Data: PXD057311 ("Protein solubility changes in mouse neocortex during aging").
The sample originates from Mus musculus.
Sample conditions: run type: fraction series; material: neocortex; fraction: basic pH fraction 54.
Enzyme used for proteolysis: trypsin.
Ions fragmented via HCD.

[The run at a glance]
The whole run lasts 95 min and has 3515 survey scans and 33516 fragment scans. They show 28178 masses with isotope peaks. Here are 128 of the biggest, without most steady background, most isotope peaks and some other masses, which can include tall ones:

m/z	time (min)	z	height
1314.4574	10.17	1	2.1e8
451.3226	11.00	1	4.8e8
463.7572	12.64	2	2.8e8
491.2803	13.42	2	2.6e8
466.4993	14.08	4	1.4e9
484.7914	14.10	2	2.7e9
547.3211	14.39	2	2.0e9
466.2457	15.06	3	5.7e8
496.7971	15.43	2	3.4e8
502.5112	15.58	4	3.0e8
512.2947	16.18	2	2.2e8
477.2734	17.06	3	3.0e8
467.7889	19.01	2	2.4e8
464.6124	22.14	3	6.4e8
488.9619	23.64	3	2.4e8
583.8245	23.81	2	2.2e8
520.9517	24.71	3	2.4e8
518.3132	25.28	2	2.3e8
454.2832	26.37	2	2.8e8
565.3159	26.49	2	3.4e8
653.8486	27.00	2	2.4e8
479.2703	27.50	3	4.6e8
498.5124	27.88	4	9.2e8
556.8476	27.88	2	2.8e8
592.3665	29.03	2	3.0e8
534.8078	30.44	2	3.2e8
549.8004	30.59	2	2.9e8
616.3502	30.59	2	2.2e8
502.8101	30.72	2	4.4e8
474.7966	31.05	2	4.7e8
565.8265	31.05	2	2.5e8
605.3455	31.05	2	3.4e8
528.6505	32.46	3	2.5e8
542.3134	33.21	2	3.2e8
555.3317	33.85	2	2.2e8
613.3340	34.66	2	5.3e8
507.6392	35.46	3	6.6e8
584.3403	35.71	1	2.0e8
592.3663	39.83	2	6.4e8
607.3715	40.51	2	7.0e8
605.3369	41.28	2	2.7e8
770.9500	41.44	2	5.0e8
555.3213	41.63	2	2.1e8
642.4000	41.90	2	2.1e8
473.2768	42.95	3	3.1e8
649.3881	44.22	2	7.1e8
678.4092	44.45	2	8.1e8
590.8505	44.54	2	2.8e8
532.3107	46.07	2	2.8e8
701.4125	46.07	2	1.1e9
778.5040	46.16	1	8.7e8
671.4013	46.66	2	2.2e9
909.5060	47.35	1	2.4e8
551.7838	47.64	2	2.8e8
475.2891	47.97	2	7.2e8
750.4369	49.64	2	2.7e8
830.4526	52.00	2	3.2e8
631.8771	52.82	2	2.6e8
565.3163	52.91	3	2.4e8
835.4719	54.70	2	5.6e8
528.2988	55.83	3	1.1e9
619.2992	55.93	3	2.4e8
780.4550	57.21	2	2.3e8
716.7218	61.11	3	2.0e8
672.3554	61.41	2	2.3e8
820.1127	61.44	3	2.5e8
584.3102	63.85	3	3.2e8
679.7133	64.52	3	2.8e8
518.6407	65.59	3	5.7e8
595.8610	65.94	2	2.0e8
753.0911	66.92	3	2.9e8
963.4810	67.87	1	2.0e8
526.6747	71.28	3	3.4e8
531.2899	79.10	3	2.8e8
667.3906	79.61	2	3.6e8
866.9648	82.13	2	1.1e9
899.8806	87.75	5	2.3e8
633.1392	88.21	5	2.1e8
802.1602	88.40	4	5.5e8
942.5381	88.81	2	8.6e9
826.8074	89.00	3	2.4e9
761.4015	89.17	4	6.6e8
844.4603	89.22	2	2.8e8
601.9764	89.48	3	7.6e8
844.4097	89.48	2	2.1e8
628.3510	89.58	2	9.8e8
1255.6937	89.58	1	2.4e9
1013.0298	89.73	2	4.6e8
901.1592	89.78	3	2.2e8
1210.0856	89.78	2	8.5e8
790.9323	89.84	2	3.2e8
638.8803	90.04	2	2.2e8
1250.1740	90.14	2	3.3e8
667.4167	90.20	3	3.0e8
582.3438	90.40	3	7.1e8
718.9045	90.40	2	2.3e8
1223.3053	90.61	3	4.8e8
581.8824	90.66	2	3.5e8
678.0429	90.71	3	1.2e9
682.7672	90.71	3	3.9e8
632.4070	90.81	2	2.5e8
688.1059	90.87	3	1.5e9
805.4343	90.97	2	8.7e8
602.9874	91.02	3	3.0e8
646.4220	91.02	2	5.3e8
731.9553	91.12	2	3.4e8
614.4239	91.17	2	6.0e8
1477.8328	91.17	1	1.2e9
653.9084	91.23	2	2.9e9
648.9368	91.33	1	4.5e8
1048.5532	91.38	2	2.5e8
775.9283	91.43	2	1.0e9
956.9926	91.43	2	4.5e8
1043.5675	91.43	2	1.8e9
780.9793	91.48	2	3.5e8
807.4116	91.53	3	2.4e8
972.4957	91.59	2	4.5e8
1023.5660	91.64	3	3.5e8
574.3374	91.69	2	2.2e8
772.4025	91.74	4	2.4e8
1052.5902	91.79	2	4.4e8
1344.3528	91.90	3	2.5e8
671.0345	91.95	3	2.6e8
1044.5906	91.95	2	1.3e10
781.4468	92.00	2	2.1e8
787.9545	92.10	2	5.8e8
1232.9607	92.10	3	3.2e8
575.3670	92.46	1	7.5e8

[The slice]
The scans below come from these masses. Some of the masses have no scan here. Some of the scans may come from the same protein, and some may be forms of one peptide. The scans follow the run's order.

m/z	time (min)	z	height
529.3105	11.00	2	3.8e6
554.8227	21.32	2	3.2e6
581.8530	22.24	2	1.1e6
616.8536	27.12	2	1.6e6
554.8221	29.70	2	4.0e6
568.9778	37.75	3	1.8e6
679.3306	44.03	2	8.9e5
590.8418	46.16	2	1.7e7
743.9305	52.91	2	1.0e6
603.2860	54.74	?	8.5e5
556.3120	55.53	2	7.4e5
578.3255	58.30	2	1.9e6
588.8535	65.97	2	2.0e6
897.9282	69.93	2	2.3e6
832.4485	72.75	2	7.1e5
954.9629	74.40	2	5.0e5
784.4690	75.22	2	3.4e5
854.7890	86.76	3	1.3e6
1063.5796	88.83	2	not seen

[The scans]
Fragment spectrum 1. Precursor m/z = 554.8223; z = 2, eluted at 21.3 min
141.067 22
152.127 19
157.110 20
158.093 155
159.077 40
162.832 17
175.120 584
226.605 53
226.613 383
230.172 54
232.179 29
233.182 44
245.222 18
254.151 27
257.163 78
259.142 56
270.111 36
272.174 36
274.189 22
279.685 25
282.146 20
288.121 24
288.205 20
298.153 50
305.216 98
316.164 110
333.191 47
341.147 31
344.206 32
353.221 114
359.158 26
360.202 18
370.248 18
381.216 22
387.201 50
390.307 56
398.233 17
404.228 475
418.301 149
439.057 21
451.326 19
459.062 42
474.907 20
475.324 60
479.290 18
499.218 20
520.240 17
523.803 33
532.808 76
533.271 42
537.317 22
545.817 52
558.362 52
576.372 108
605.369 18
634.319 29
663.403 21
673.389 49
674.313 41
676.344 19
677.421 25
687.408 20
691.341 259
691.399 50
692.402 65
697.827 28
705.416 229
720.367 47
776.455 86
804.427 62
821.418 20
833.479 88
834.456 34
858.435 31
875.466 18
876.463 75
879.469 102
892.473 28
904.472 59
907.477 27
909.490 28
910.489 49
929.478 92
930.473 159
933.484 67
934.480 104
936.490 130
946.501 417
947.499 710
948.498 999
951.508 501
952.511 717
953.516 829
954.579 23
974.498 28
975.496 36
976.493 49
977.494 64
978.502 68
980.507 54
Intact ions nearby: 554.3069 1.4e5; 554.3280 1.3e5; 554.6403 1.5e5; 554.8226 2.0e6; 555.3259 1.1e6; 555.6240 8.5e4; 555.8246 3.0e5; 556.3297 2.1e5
Identified fragments: 175.120 is y1 +R; 333.191 is y3 +GT; 404.228 is y4 +A; 533.271 is y5 +E; 634.319 is y6 +T; 691.341 is y7 +G; 418.301 is b1 +[TMTpro]-I; 475.324 is b2 +G; 576.372 is b3 +T; 705.416 is b4 +E; 776.455 is b5 +A; 833.479 is b6 +G; 157.110 is y1-H2O; 158.093 is y1-NH3; 259.142 is y2-NH3; 316.164 is y3-NH3; 387.201 is y4-NH3; 674.313 is y7-NH3; 558.362 is b3-H2O; 687.408 is b4-H2O; 390.307 is a1; 677.421 is a4; 545.817 is prec-H2O++; 270.111 is internal GTE-H2O; 288.121 is internal GTE; 359.158 is internal GTEA; 305.216 is tag ion
Ranked matches:
1. [TMTpro]-IGTEAGTR [99%]
Protein: Armadillo repeat-containing X-linked protein 3 (Armcx3, Q8BHS6)

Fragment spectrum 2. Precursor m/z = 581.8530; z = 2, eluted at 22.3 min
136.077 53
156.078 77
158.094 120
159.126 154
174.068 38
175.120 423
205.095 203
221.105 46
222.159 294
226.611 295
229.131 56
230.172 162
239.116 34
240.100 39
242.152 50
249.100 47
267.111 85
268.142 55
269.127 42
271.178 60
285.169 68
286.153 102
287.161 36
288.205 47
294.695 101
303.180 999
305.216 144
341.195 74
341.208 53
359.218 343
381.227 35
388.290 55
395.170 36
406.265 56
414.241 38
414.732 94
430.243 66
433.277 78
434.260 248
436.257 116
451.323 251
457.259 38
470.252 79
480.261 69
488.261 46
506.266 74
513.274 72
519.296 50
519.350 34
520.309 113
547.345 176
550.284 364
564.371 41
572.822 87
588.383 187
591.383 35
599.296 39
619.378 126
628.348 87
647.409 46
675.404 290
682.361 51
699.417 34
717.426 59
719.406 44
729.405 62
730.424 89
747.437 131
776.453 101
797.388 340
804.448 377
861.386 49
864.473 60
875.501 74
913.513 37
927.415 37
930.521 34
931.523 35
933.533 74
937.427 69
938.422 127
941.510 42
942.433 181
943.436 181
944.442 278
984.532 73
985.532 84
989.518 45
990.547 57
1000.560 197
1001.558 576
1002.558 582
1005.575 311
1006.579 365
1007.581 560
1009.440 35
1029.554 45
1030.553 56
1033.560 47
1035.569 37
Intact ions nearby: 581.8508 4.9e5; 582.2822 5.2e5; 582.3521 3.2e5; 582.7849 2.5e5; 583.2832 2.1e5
Identified fragments: 175.120 is y1 +R; 288.205 is y2 +L; 730.424 is y6; 433.277 is b1 +[TMTpro]-Q; 520.309 is b2 +S; 619.378 is b3 +V; 747.437 is b4 +Q; 875.501 is b5 +Q; 158.094 is y1-NH3; 271.178 is y2-NH3; 591.383 is a3; 305.216 is tag ion
Ranked matches:
1. [TMTpro]-QSVQQLR [90%]
Protein: Tyrosine-protein kinase Fer (Fer, P70451)

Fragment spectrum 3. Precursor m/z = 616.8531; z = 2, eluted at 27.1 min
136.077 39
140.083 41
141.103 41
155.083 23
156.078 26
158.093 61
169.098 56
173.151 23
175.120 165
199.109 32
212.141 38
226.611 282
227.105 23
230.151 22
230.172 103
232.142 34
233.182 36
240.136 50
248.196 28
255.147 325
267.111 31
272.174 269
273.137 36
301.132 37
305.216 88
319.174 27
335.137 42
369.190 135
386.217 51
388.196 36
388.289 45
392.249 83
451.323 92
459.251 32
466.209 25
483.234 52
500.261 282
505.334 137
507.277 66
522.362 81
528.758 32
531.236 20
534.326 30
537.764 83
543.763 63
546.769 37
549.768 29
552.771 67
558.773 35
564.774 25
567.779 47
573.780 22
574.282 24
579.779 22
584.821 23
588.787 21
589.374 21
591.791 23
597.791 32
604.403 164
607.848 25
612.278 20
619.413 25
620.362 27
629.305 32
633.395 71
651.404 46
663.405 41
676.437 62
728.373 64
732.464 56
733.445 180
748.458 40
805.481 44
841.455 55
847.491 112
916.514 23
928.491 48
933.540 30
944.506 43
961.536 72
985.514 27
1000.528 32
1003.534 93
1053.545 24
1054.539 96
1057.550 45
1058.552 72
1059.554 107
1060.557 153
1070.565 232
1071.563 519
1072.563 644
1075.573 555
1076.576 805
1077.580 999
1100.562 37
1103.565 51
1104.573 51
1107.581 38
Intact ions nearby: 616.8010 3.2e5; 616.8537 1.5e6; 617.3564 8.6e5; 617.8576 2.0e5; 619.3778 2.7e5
Identified fragments: 175.120 is y1 +R; 272.174 is y2 +P; 386.217 is y3 +N; 500.261 is y4 +N; 629.305 is y5 +E; 728.373 is y6 +V; 841.455 is y7 +L; 392.249 is b1 +[TMTpro]-S; 505.334 is b2 +L; 604.403 is b3 +V; 733.445 is b4 +E; 847.491 is b5 +N; 961.536 is b6 +N; 158.093 is y1-NH3; 255.147 is y2-NH3; 369.190 is y3-NH3; 483.234 is y4-NH3; 612.278 is y5-NH3; 944.506 is b6-NH3; 933.540 is a6; 607.848 is prec-H2O++; 305.216 is tag ion
Ranked matches:
1. [TMTpro]-SLVENNPR [99%]
Protein: Dymeclin (Dym, Q8CHY3)

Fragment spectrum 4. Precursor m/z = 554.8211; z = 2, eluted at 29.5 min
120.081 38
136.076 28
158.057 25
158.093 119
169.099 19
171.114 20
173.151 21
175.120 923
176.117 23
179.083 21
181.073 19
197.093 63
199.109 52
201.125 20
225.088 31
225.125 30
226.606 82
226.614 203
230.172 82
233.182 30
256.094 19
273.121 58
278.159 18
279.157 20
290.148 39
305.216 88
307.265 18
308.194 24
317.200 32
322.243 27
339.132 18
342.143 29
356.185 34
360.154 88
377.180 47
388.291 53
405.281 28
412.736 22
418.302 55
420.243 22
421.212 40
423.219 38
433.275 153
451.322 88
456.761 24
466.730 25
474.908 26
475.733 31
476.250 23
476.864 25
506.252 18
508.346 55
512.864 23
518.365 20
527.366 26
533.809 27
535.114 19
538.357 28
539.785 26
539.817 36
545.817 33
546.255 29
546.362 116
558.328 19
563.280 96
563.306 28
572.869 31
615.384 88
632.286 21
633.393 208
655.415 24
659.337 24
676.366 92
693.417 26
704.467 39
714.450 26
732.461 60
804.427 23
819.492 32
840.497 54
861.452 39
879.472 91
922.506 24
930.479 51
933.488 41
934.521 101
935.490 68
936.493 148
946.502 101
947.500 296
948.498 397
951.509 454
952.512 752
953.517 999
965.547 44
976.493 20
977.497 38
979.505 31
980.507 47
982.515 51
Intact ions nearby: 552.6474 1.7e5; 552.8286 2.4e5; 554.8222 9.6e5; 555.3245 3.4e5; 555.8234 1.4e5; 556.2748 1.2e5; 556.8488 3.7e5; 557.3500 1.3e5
Identified fragments: 175.120 is y1 +R; 290.148 is y2 +D; 377.180 is y3 +S; 476.250 is y4 +V; 563.280 is y5 +S; 676.366 is y6 +L; 433.275 is b1 +[TMTpro]-Q; 546.362 is b2 +L; 633.393 is b3 +S; 732.461 is b4 +V; 819.492 is b5 +S; 934.521 is b6 +D; 158.093 is y1-NH3; 273.121 is y2-NH3; 360.154 is y3-NH3; 546.255 is y5-NH3; 659.337 is y6-NH3; 615.384 is b3-H2O; 714.450 is b4-H2O; 405.281 is a1; 518.365 is a2; 704.467 is a4; 545.817 is prec-H2O++; 305.216 is tag ion
Ranked matches:
1. [TMTpro]-QLSVSDR [99%]
Protein: Ubiquitin carboxyl-terminal hydrolase 24 (Usp24, B1AY13)

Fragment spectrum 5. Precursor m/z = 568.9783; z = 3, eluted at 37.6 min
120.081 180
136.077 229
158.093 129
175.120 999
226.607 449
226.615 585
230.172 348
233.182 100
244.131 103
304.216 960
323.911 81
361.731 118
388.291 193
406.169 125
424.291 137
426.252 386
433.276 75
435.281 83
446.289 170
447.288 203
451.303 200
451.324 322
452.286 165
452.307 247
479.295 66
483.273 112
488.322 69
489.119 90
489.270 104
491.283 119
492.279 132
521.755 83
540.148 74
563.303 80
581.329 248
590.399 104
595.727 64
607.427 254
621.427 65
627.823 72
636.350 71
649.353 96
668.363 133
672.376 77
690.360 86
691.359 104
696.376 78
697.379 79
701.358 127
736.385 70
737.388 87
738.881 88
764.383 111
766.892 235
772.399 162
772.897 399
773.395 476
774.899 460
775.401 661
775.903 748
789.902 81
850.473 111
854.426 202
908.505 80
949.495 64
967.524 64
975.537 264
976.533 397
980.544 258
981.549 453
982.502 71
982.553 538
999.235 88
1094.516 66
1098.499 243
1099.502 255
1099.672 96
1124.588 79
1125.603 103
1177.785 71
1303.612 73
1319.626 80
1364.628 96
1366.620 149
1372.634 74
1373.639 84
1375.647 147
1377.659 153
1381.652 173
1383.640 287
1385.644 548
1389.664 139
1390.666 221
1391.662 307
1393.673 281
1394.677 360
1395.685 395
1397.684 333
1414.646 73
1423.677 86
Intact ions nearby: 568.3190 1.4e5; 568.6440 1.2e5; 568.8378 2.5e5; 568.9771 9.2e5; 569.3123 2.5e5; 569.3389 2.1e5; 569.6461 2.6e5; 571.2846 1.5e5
Identified fragments: 175.120 is y1 +R; 607.427 is y2 +K[TMTpro]; 304.216 is y2++; 361.731 is y3++ +D; 426.252 is y4++ +E; 1124.588 is y7 +SAD; 452.286 is b1 +[TMTpro]-F; 581.329 is b2 +E; 668.363 is b3 +S; 854.426 is b5 +AD; 1098.499 is b7 +ED; 158.093 is y1-NH3; 590.399 is y2-NH3; 949.495 is y5-NH3; 424.291 is a1; 563.303 is prec-NH3+++; 120.081 is imm F; 1099.502 is b7 13C
Ranked matches:
1. [TMTpro]-FESADEDK[TMTpro]R [99%]
Protein: Chaperone Ric-8B (Ric8b, Q80XE1)

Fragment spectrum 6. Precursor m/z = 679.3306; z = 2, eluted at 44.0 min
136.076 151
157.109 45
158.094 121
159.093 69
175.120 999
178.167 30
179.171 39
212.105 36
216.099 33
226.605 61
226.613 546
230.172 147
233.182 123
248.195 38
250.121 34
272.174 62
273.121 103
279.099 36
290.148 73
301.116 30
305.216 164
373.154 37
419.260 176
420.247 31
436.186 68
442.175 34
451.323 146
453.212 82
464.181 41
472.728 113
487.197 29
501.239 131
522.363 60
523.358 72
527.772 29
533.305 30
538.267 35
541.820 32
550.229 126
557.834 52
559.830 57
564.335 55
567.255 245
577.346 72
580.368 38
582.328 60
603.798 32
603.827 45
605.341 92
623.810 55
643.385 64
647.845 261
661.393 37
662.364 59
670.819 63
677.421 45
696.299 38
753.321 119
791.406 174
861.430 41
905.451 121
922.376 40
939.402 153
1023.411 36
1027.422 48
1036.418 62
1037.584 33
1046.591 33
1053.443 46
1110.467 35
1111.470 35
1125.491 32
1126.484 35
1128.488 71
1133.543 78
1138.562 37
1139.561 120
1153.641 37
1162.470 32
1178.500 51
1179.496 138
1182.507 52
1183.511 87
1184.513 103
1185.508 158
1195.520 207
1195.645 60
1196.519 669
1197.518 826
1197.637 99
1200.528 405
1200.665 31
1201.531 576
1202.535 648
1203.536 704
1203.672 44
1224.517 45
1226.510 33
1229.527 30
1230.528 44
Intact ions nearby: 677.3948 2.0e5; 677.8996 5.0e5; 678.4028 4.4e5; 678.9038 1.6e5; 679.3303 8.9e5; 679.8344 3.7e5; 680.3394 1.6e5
Identified fragments: 175.120 is y1 +R; 290.148 is y2 +D; 453.212 is y3 +Y; 567.255 is y4 +N; 696.299 is y5 +E; 753.321 is y6 +G; 939.402 is y7 +W; 419.260 is b1 +[TMTpro]-N; 605.341 is b2 +W; 662.364 is b3 +G; 791.406 is b4 +E; 905.451 is b5 +N; 157.109 is y1-H2O; 158.094 is y1-NH3; 273.121 is y2-NH3; 436.186 is y3-NH3; 550.229 is y4-NH3; 922.376 is y7-NH3; 577.346 is a2; 670.819 is prec-NH3++; 301.116 is internal GEN; 373.154 is internal WGE; 464.181 is internal GENY; 487.197 is internal WGEN; 136.076 is imm Y; 159.093 is imm W; 305.216 is tag ion
Ranked matches:
1. [TMTpro]-NWGENYDR [99%]
Protein: Molybdate-anion transporter (Mfsd5, Q921Y4)

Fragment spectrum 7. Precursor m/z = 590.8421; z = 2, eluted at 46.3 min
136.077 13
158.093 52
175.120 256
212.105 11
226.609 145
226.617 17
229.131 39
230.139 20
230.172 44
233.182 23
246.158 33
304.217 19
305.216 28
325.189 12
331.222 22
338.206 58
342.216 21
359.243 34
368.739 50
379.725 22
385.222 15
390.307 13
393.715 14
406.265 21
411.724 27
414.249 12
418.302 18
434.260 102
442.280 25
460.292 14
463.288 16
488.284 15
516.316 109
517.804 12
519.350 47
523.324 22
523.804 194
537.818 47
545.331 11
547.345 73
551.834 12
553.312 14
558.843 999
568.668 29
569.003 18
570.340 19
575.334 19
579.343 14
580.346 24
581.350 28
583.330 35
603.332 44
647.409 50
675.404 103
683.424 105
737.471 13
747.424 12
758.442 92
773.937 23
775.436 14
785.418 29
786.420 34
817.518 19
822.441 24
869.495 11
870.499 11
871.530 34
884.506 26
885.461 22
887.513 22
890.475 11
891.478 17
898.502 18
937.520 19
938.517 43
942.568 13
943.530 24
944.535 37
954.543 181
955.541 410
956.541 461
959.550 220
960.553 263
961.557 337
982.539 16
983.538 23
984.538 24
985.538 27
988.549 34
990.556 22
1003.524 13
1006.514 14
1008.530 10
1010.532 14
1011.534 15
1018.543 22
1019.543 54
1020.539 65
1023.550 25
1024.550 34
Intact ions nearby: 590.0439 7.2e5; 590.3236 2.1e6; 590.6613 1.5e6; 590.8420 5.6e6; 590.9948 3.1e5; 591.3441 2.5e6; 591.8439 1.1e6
Identified fragments: 175.120 is y1 +R; 246.158 is y2 +A; 359.243 is y3 +L; 747.424 is y6 +IQM[Oxidation]; 434.260 is b1 +[TMTpro]-E; 547.345 is b2 +I; 675.404 is b3 +Q; 822.441 is b4 +M[Oxidation]; 158.093 is y1-NH3; 229.131 is y2-NH3; 342.216 is y3-NH3; 442.280 is y4-CH4SO; 570.340 is y5-CH4SO; 683.424 is y6-CH4SO; 758.442 is b4-CH4SO; 871.530 is b5-CH4SO; 942.568 is b6-CH4SO; 988.549 is b6-H2O; 406.265 is a1; 519.350 is a2; 647.409 is a3; 558.843 is prec-CH4SO++; 305.216 is tag ion
Ranked matches:
1. [TMTpro]-EIQM[Oxidation]LAR [90%]
Protein: Putative ATP-dependent RNA helicase Pl10 (D1Pas1, P16381) (or a close relative)

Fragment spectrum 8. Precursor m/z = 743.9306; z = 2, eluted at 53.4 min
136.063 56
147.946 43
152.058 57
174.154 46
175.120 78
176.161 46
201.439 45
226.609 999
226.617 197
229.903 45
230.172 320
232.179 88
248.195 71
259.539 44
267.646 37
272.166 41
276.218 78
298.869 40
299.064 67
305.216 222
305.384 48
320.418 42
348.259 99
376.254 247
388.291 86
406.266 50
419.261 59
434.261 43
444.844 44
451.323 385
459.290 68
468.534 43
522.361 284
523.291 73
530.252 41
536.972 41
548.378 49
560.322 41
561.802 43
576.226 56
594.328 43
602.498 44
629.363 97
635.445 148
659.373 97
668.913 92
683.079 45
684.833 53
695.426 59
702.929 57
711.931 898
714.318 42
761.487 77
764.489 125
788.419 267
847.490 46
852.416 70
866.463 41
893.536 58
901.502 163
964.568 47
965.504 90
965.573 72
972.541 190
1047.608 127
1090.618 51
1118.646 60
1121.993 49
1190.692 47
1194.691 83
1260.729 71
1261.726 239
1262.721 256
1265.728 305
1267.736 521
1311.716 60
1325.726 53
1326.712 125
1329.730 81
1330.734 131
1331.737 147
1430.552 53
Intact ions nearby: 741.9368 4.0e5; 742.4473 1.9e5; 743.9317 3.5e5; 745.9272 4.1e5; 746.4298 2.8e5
Identified fragments: 451.323 is y1 +K[TMTpro]; 522.361 is y2 +A; 635.445 is y3 +L; 764.489 is y4 +E; 893.536 is y5 +E; 964.568 is y6 +A; 376.254 is b1 +[TMTpro]-A; 523.291 is b2 +M[Oxidation]; 594.328 is b3 +A; 852.416 is b5 +EE; 965.504 is b6 +L; 1047.608 is y7-CH4SO; 459.290 is b2-CH4SO; 659.373 is b4-CH4SO; 788.419 is b5-CH4SO; 901.502 is b6-CH4SO; 972.541 is b7-CH4SO; 348.259 is a1; 711.931 is prec-CH4SO++; 305.216 is tag ion
Ranked matches:
1. [TMTpro]-AM[Oxidation]AEELAK[TMTpro] [99%]
Protein: FAST kinase domain-containing protein 4 (Tbrg4, Q91YM4)

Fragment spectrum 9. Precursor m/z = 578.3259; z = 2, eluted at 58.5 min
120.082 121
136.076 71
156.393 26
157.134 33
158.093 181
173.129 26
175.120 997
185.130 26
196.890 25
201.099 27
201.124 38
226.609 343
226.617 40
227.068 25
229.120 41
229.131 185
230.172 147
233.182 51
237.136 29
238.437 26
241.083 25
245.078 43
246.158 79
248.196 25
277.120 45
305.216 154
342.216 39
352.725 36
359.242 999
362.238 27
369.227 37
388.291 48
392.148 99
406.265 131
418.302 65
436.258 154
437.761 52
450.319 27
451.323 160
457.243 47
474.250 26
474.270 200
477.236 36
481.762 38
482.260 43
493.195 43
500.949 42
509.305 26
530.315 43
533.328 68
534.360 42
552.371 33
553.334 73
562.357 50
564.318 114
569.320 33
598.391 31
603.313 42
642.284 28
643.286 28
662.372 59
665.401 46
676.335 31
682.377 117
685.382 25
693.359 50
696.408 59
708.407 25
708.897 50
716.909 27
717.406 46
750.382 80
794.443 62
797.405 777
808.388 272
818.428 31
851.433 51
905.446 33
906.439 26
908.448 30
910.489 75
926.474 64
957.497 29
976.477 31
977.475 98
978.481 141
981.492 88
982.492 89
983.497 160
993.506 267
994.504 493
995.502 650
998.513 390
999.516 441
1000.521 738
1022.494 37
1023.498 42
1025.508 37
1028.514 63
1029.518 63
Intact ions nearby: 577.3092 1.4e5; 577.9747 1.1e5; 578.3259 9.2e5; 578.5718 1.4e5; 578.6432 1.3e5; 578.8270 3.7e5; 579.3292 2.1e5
Identified fragments: 175.120 is y1 +R; 246.158 is y2 +A; 359.242 is y3 +I; 474.270 is y4 +D; 603.313 is y5 +E; 750.382 is y6 +F; 406.265 is b1 +[TMTpro]-T; 553.334 is b2 +F; 682.377 is b3 +E; 797.405 is b4 +D; 910.489 is b5 +I; 158.093 is y1-NH3; 229.131 is y2-NH3; 342.216 is y3-NH3; 457.243 is y4-NH3; 569.320 is prec-H2O++; 392.148 is internal FED; 120.082 is imm F; 305.216 is tag ion
Ranked matches:
1. [TMTpro]-TFEDIAR [99%]
Protein: Solute carrier family 2, facilitated glucose transporter member 3 (Slc2a3, P32037)

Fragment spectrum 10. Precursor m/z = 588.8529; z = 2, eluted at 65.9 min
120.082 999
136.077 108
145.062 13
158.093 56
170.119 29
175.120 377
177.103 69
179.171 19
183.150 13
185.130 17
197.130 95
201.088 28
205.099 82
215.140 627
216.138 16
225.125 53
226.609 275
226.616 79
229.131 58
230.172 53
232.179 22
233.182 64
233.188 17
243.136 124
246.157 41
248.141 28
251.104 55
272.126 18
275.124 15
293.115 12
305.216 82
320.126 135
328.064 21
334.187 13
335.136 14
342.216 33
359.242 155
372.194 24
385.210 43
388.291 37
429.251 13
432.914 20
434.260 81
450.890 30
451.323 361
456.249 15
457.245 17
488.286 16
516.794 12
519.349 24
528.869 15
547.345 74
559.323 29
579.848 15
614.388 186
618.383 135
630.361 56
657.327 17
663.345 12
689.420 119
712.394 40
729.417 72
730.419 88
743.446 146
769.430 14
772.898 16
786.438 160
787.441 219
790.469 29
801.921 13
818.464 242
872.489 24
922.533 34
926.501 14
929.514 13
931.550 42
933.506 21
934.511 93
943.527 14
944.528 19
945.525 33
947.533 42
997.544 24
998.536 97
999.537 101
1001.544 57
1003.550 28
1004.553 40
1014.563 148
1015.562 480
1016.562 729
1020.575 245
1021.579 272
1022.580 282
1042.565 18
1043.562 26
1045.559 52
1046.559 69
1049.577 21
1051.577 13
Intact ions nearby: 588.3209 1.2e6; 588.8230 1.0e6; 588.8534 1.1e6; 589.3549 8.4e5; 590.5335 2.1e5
Identified fragments: 175.120 is y1 +R; 246.157 is y2 +A; 359.242 is y3 +L; 488.286 is y4 +E; 559.323 is y5 +A; 630.361 is y6 +A; 743.446 is y7 +L; 434.260 is b1 +[TMTpro]-E; 547.345 is b2 +L; 618.383 is b3 +A; 689.420 is b4 +A; 818.464 is b5 +E; 931.550 is b6 +L; 158.093 is y1-NH3; 229.131 is y2-NH3; 342.216 is y3-NH3; 519.349 is a2; 790.469 is a5; 579.848 is prec-H2O++; 305.216 is tag ion
Ranked matches:
1. [TMTpro]-ELAAELAR [99%]
Protein: Mitogen-activated protein kinase kinase kinase 5 (Map3k5, O35099)

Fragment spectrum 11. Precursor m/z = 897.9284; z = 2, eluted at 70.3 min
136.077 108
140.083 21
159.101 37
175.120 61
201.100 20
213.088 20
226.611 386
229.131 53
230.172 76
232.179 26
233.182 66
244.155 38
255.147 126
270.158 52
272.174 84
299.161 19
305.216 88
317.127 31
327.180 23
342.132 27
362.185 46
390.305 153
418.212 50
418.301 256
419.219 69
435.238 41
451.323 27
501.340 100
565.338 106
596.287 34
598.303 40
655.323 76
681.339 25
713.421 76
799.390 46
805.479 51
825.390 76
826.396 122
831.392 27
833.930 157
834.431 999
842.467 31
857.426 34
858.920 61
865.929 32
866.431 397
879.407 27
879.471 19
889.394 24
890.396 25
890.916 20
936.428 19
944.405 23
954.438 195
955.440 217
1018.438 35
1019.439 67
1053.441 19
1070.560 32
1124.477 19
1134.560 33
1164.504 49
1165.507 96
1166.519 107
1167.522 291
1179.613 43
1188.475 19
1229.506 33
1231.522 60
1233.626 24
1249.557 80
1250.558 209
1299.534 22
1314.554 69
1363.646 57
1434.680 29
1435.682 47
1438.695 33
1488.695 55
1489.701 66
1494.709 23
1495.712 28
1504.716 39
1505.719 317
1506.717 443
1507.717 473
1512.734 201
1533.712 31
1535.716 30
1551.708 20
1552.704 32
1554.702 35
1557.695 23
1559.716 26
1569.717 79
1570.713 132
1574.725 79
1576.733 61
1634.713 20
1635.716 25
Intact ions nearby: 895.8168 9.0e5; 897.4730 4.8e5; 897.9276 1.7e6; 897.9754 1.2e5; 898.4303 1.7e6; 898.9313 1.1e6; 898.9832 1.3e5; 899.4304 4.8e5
Identified fragments: 175.120 is y1 +R; 272.174 is y2 +P; 435.238 is y3 +Y; 598.303 is y4 +Y; 889.394 is y7 +GSM[Oxidation]; 1018.438 is y8 +E; 418.301 is b1 +[TMTpro]-L; 565.338 is b2 +M[Oxidation]; 255.147 is y2-NH3; 418.212 is y3-NH3; 681.339 is y5-CH4SO; 825.390 is y7-CH4SO; 954.438 is y8-CH4SO; 1166.519 is y10-CH4SO; 501.340 is b2-CH4SO; 713.421 is b4-CH4SO; 842.467 is b5-CH4SO; 390.305 is a1; 865.929 is prec-CH4SO++; 136.077 is imm Y; 305.216 is tag ion; 890.396 is y7 13C; 955.440 is y8-CH4SO 13C
Ranked matches:
1. [TMTpro]-LM[Oxidation]PDEGSM[Oxidation]YYPR [90%]
Protein: Ganglioside-induced differentiation-associated protein 1 (Gdap1, O88741)

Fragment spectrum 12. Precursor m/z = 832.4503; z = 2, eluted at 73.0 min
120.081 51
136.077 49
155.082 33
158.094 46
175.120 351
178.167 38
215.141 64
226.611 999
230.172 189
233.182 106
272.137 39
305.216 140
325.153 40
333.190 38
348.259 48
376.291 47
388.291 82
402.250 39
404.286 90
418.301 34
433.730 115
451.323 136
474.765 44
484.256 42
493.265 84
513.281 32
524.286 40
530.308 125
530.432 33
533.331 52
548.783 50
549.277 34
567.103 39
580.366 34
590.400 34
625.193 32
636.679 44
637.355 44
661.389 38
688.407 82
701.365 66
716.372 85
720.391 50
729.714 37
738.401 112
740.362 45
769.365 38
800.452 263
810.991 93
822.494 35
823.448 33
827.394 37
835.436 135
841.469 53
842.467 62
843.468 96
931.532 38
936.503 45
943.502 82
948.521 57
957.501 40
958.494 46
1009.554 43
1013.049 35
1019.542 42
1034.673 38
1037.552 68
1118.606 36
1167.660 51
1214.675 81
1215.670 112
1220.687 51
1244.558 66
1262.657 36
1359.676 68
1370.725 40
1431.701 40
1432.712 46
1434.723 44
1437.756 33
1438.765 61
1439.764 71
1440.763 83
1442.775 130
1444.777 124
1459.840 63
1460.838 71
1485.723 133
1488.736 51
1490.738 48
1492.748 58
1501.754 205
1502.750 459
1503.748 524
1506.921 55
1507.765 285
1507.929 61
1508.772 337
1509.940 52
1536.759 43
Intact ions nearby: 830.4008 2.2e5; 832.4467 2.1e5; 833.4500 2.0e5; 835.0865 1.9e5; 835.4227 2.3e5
Identified fragments: 175.120 is y1 +R; 402.250 is y3 +LN; 530.308 is y4 +Q; 716.372 is y6 +GE; 943.502 is y8 +NI; 688.407 is y9++ +K[TMTpro]; 835.436 is b4; 948.521 is b5 +I; 474.765 is b5++; 1262.657 is b8 +GEQ; 158.094 is y1-NH3; 272.137 is y2-NH3; 513.281 is y4-NH3; 823.448 is prec-H2O++; 305.216 is tag ion
Ranked matches:
1. [Acetyl]-MDK[TMTpro]NIGEQLNR [90%]
Protein: TRAF family member-associated NF-kappa-B activator (Tank, P70347)

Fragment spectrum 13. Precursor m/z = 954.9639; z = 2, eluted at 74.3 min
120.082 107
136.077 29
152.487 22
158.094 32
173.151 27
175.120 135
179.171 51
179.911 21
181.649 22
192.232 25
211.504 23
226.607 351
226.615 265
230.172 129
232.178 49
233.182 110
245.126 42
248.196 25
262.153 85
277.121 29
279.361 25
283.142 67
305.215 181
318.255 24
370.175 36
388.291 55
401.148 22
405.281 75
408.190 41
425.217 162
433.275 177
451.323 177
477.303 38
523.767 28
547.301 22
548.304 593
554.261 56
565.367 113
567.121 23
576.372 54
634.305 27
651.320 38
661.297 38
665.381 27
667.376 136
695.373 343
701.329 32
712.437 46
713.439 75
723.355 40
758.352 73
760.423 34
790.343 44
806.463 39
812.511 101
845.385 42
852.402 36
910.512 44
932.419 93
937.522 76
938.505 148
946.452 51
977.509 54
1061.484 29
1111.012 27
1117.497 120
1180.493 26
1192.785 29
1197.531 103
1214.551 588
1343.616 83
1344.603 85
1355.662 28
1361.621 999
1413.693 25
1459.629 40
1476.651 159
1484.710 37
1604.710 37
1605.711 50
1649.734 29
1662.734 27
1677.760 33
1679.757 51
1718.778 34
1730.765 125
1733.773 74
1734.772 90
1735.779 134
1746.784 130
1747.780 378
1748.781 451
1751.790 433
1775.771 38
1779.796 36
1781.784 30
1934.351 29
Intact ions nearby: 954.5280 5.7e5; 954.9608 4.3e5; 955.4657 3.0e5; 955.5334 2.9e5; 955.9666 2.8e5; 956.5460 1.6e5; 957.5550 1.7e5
Identified fragments: 175.120 is y1 +R; 262.153 is y2 +S; 425.217 is y3 +Y; 554.261 is y4 +E; 701.329 is y5 +F; 758.352 is y6 +G; 845.385 is y7 +S; 932.419 is y8 +S; 1117.497 is y10 +GQ; 1214.551 is y11 +P; 1361.621 is y12 +F; 1476.651 is y13 +D; 433.275 is b1 +[TMTpro]-Q; 548.304 is b2 +D; 695.373 is b3 +F; 977.509 is b6 +PGQ; 1355.662 is b10; 1484.710 is b11 +E; 158.094 is y1-NH3; 245.126 is y2-NH3; 408.190 is y3-NH3; 1197.531 is y11-NH3; 1343.616 is y12-H2O; 1344.603 is y12-NH3; 1459.629 is y13-NH3; 405.281 is a1; 667.376 is a3; 946.452 is prec-NH3++; 277.121 is internal FE; 283.142 is internal PGQ; 370.175 is internal PGQS; 120.082 is imm F; 136.077 is imm Y; 305.215 is tag ion
Ranked matches:
1. [TMTpro]-QDFPGQSSGFEYSR [99%]
Protein: Cystathionine gamma-lyase (Cth, Q8VCN5)

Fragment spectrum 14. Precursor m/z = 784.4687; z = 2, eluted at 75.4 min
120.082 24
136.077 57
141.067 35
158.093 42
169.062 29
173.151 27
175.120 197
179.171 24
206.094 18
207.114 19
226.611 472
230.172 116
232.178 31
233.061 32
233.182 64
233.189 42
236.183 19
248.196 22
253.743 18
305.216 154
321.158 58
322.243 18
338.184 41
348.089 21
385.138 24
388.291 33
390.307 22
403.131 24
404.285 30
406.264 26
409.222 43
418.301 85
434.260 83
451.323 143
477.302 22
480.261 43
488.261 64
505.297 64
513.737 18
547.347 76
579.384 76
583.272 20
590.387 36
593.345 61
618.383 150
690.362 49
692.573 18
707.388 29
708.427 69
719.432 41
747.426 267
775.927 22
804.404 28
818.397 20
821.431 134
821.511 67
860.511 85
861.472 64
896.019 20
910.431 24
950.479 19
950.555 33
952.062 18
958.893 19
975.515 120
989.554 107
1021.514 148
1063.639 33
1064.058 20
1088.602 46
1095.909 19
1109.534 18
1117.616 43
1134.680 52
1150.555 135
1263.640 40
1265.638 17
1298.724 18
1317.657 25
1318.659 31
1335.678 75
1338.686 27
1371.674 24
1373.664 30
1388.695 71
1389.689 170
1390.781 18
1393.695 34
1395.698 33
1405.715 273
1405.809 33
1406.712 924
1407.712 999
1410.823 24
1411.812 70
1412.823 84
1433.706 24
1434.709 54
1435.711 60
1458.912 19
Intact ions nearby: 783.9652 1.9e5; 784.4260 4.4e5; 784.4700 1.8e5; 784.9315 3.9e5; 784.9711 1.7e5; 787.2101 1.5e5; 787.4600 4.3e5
Identified fragments: 451.323 is y1 +K[TMTpro]; 579.384 is y2 +Q; 708.427 is y3 +E; 821.511 is y4 +L; 950.555 is y5 +E; 1063.639 is y6 +L; 1134.680 is y7 +A; 434.260 is b1 +[TMTpro]-E; 505.297 is b2 +A; 618.383 is b3 +L; 747.426 is b4 +E; 860.511 is b5 +L; 989.554 is b6 +E; 1117.616 is b7 +Q; 406.264 is a1; 477.302 is a2; 590.387 is a3; 719.432 is a4; 305.216 is tag ion
Ranked matches:
1. [TMTpro]-EALELEQK[TMTpro] [99%]
Protein: tRNA (carboxymethyluridine(34)-5-O)-methyltransferase ALKBH8 (Alkbh8, Q80Y20)
Probably co-isolated: [TMTpro]-LEAENNLAAYR [z=2] - 175.120 is y1; 338.184 is y2; 409.222 is y3; 480.261 is y4; 547.347 is b2; 593.345 is y5; 707.388 is y6; 821.431 is y7; 861.472 is b5; 950.479 is y8; 975.515 is b6; 1021.514 is y9; 1088.602 is b7; 1150.555 is y10

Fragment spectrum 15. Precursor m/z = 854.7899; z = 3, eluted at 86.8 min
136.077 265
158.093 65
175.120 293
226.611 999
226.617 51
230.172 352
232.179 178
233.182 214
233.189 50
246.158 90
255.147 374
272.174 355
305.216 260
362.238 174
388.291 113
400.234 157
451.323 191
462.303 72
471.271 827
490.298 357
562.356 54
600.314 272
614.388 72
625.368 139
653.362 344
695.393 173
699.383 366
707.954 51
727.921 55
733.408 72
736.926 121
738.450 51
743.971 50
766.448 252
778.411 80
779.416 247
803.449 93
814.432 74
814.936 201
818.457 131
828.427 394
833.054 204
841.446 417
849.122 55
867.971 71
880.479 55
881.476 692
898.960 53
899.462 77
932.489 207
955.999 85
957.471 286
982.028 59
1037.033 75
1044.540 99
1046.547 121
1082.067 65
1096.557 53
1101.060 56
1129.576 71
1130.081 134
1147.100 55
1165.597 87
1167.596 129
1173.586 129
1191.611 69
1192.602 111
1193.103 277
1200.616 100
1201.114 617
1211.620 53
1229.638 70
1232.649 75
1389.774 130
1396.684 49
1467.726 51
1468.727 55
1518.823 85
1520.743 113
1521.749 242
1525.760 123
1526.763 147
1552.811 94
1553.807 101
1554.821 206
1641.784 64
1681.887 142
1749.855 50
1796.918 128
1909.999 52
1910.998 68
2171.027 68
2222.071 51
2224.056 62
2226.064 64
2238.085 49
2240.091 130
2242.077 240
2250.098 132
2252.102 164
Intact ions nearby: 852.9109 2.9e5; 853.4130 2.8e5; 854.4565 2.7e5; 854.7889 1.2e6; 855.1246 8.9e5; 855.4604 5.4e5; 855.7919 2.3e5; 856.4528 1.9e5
Identified fragments: 175.120 is y1 +R; 272.174 is y2 +P; 400.234 is y3 +Q; 471.271 is y4 +A; 600.314 is y5 +E; 699.383 is y6 +V; 828.427 is y7 +E; 957.471 is y8 +E; 1389.774 is y9 +K[TMTpro]; 695.393 is y9++; 1518.823 is y10 +E; 1681.887 is y11 +Y; 841.446 is y11++; 1796.918 is y12 +D; 898.960 is y12++; 1909.999 is y13 +L; 1037.033 is y14++ +Y; 1101.060 is y15++ +Q; 362.238 is b1 +[TMTpro]-G; 490.298 is b2 +Q; 653.362 is b3 +Y; 766.448 is b4 +L; 881.476 is b5 +D; 1044.540 is b6 +Y; 1173.586 is b7 +E; 803.449 is b8++ +K[TMTpro]; 867.971 is b9++ +E; 932.489 is b10++ +E; 982.028 is b11++ +V; 1046.547 is b12++ +E; 1082.067 is b13++ +A; 158.093 is y1-NH3; 255.147 is y2-NH3; 462.303 is a2; 625.368 is a3; 738.450 is a4; 562.356 is internal EK[TMTpro]; 136.077 is imm Y; 305.216 is tag ion; 899.462 is y12++ 13C; 1910.998 is y13 13C
Ranked matches:
1. [TMTpro]-GQYLDYEK[TMTpro]EEVEAQPR [99%]
Protein: Voltage-dependent N-type calcium channel subunit alpha-1B (Cacna1b, O55017)

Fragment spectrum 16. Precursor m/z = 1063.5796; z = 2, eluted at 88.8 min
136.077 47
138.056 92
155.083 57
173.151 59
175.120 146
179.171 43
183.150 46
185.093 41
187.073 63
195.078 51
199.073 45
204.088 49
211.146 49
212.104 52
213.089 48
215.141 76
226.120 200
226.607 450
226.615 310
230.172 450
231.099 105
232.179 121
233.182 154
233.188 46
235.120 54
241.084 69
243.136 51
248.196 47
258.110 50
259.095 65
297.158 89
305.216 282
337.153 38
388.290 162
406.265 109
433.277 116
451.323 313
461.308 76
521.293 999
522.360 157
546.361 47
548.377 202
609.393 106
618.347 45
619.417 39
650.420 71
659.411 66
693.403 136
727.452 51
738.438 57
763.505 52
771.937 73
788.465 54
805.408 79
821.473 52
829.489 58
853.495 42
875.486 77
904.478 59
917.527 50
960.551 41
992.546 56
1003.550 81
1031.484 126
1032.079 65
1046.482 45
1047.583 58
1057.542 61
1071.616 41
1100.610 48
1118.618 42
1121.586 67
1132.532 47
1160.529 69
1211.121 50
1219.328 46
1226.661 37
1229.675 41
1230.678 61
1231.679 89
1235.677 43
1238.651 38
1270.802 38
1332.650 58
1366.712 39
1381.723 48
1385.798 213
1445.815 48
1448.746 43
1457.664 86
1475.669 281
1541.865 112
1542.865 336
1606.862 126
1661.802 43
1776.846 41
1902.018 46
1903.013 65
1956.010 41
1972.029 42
Identified fragments: 451.323 is y1 +K[TMTpro]; 522.360 is y2 +A; 609.393 is y3 +S; 738.438 is y4 +E; 406.265 is b1 +[TMTpro]-T; 521.293 is b2 +D; 618.347 is b3 +P; 821.473 is y5-CH4SO; 992.546 is y7-CH4SO; 1121.586 is y8-CH4SO; 1541.865 is y12-CH4SO; 305.216 is tag ion
Ranked matches:
1. [TMTpro]-TDPPIIEGNM[Oxidation]ESAK[TMTpro] [99%]
Protein: Contactin-1 (Cntn1, P12960)

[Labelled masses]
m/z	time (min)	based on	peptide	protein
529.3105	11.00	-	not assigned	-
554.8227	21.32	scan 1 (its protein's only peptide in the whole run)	[TMTpro]-IGTEAGTR	Armcx3 (rests on one peptide)
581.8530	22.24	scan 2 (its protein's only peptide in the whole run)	[TMTpro]-QSVQQLR	Fer (rests on one peptide)
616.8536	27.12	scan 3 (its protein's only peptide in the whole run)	[TMTpro]-SLVENNPR	Dym (rests on one peptide)
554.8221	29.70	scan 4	[TMTpro]-QLSVSDR	Usp24
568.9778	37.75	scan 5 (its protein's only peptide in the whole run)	[TMTpro]-FESADEDK[TMTpro]R	Ric8b (rests on one peptide)
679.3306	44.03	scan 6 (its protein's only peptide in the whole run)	[TMTpro]-NWGENYDR	Mfsd5 (rests on one peptide)
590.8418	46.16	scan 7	[TMTpro]-EIQM[Oxidation]LAR	D1Pas1 (or a close relative)
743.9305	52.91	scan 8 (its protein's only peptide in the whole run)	[TMTpro]-AM[Oxidation]AEELAK[TMTpro]	Tbrg4 (rests on one peptide)
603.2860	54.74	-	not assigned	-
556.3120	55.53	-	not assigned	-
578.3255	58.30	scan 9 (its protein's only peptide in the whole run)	[TMTpro]-TFEDIAR	Slc2a3 (rests on one peptide)
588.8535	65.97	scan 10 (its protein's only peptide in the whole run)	[TMTpro]-ELAAELAR	Map3k5 (rests on one peptide)
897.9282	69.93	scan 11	[TMTpro]-LM[Oxidation]PDEGSM[Oxidation]YYPR	Gdap1
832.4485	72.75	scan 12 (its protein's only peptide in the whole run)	[Acetyl]-MDK[TMTpro]NIGEQLNR	Tank (rests on one peptide)
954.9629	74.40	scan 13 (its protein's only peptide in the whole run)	[TMTpro]-QDFPGQSSGFEYSR	Cth (rests on one peptide)
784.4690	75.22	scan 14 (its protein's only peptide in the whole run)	[TMTpro]-EALELEQK[TMTpro]	Alkbh8 (rests on one peptide)
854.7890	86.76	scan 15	[TMTpro]-GQYLDYEK[TMTpro]EEVEAQPR	Cacna1b
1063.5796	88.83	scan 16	[TMTpro]-TDPPIIEGNM[Oxidation]ESAK[TMTpro]	Cntn1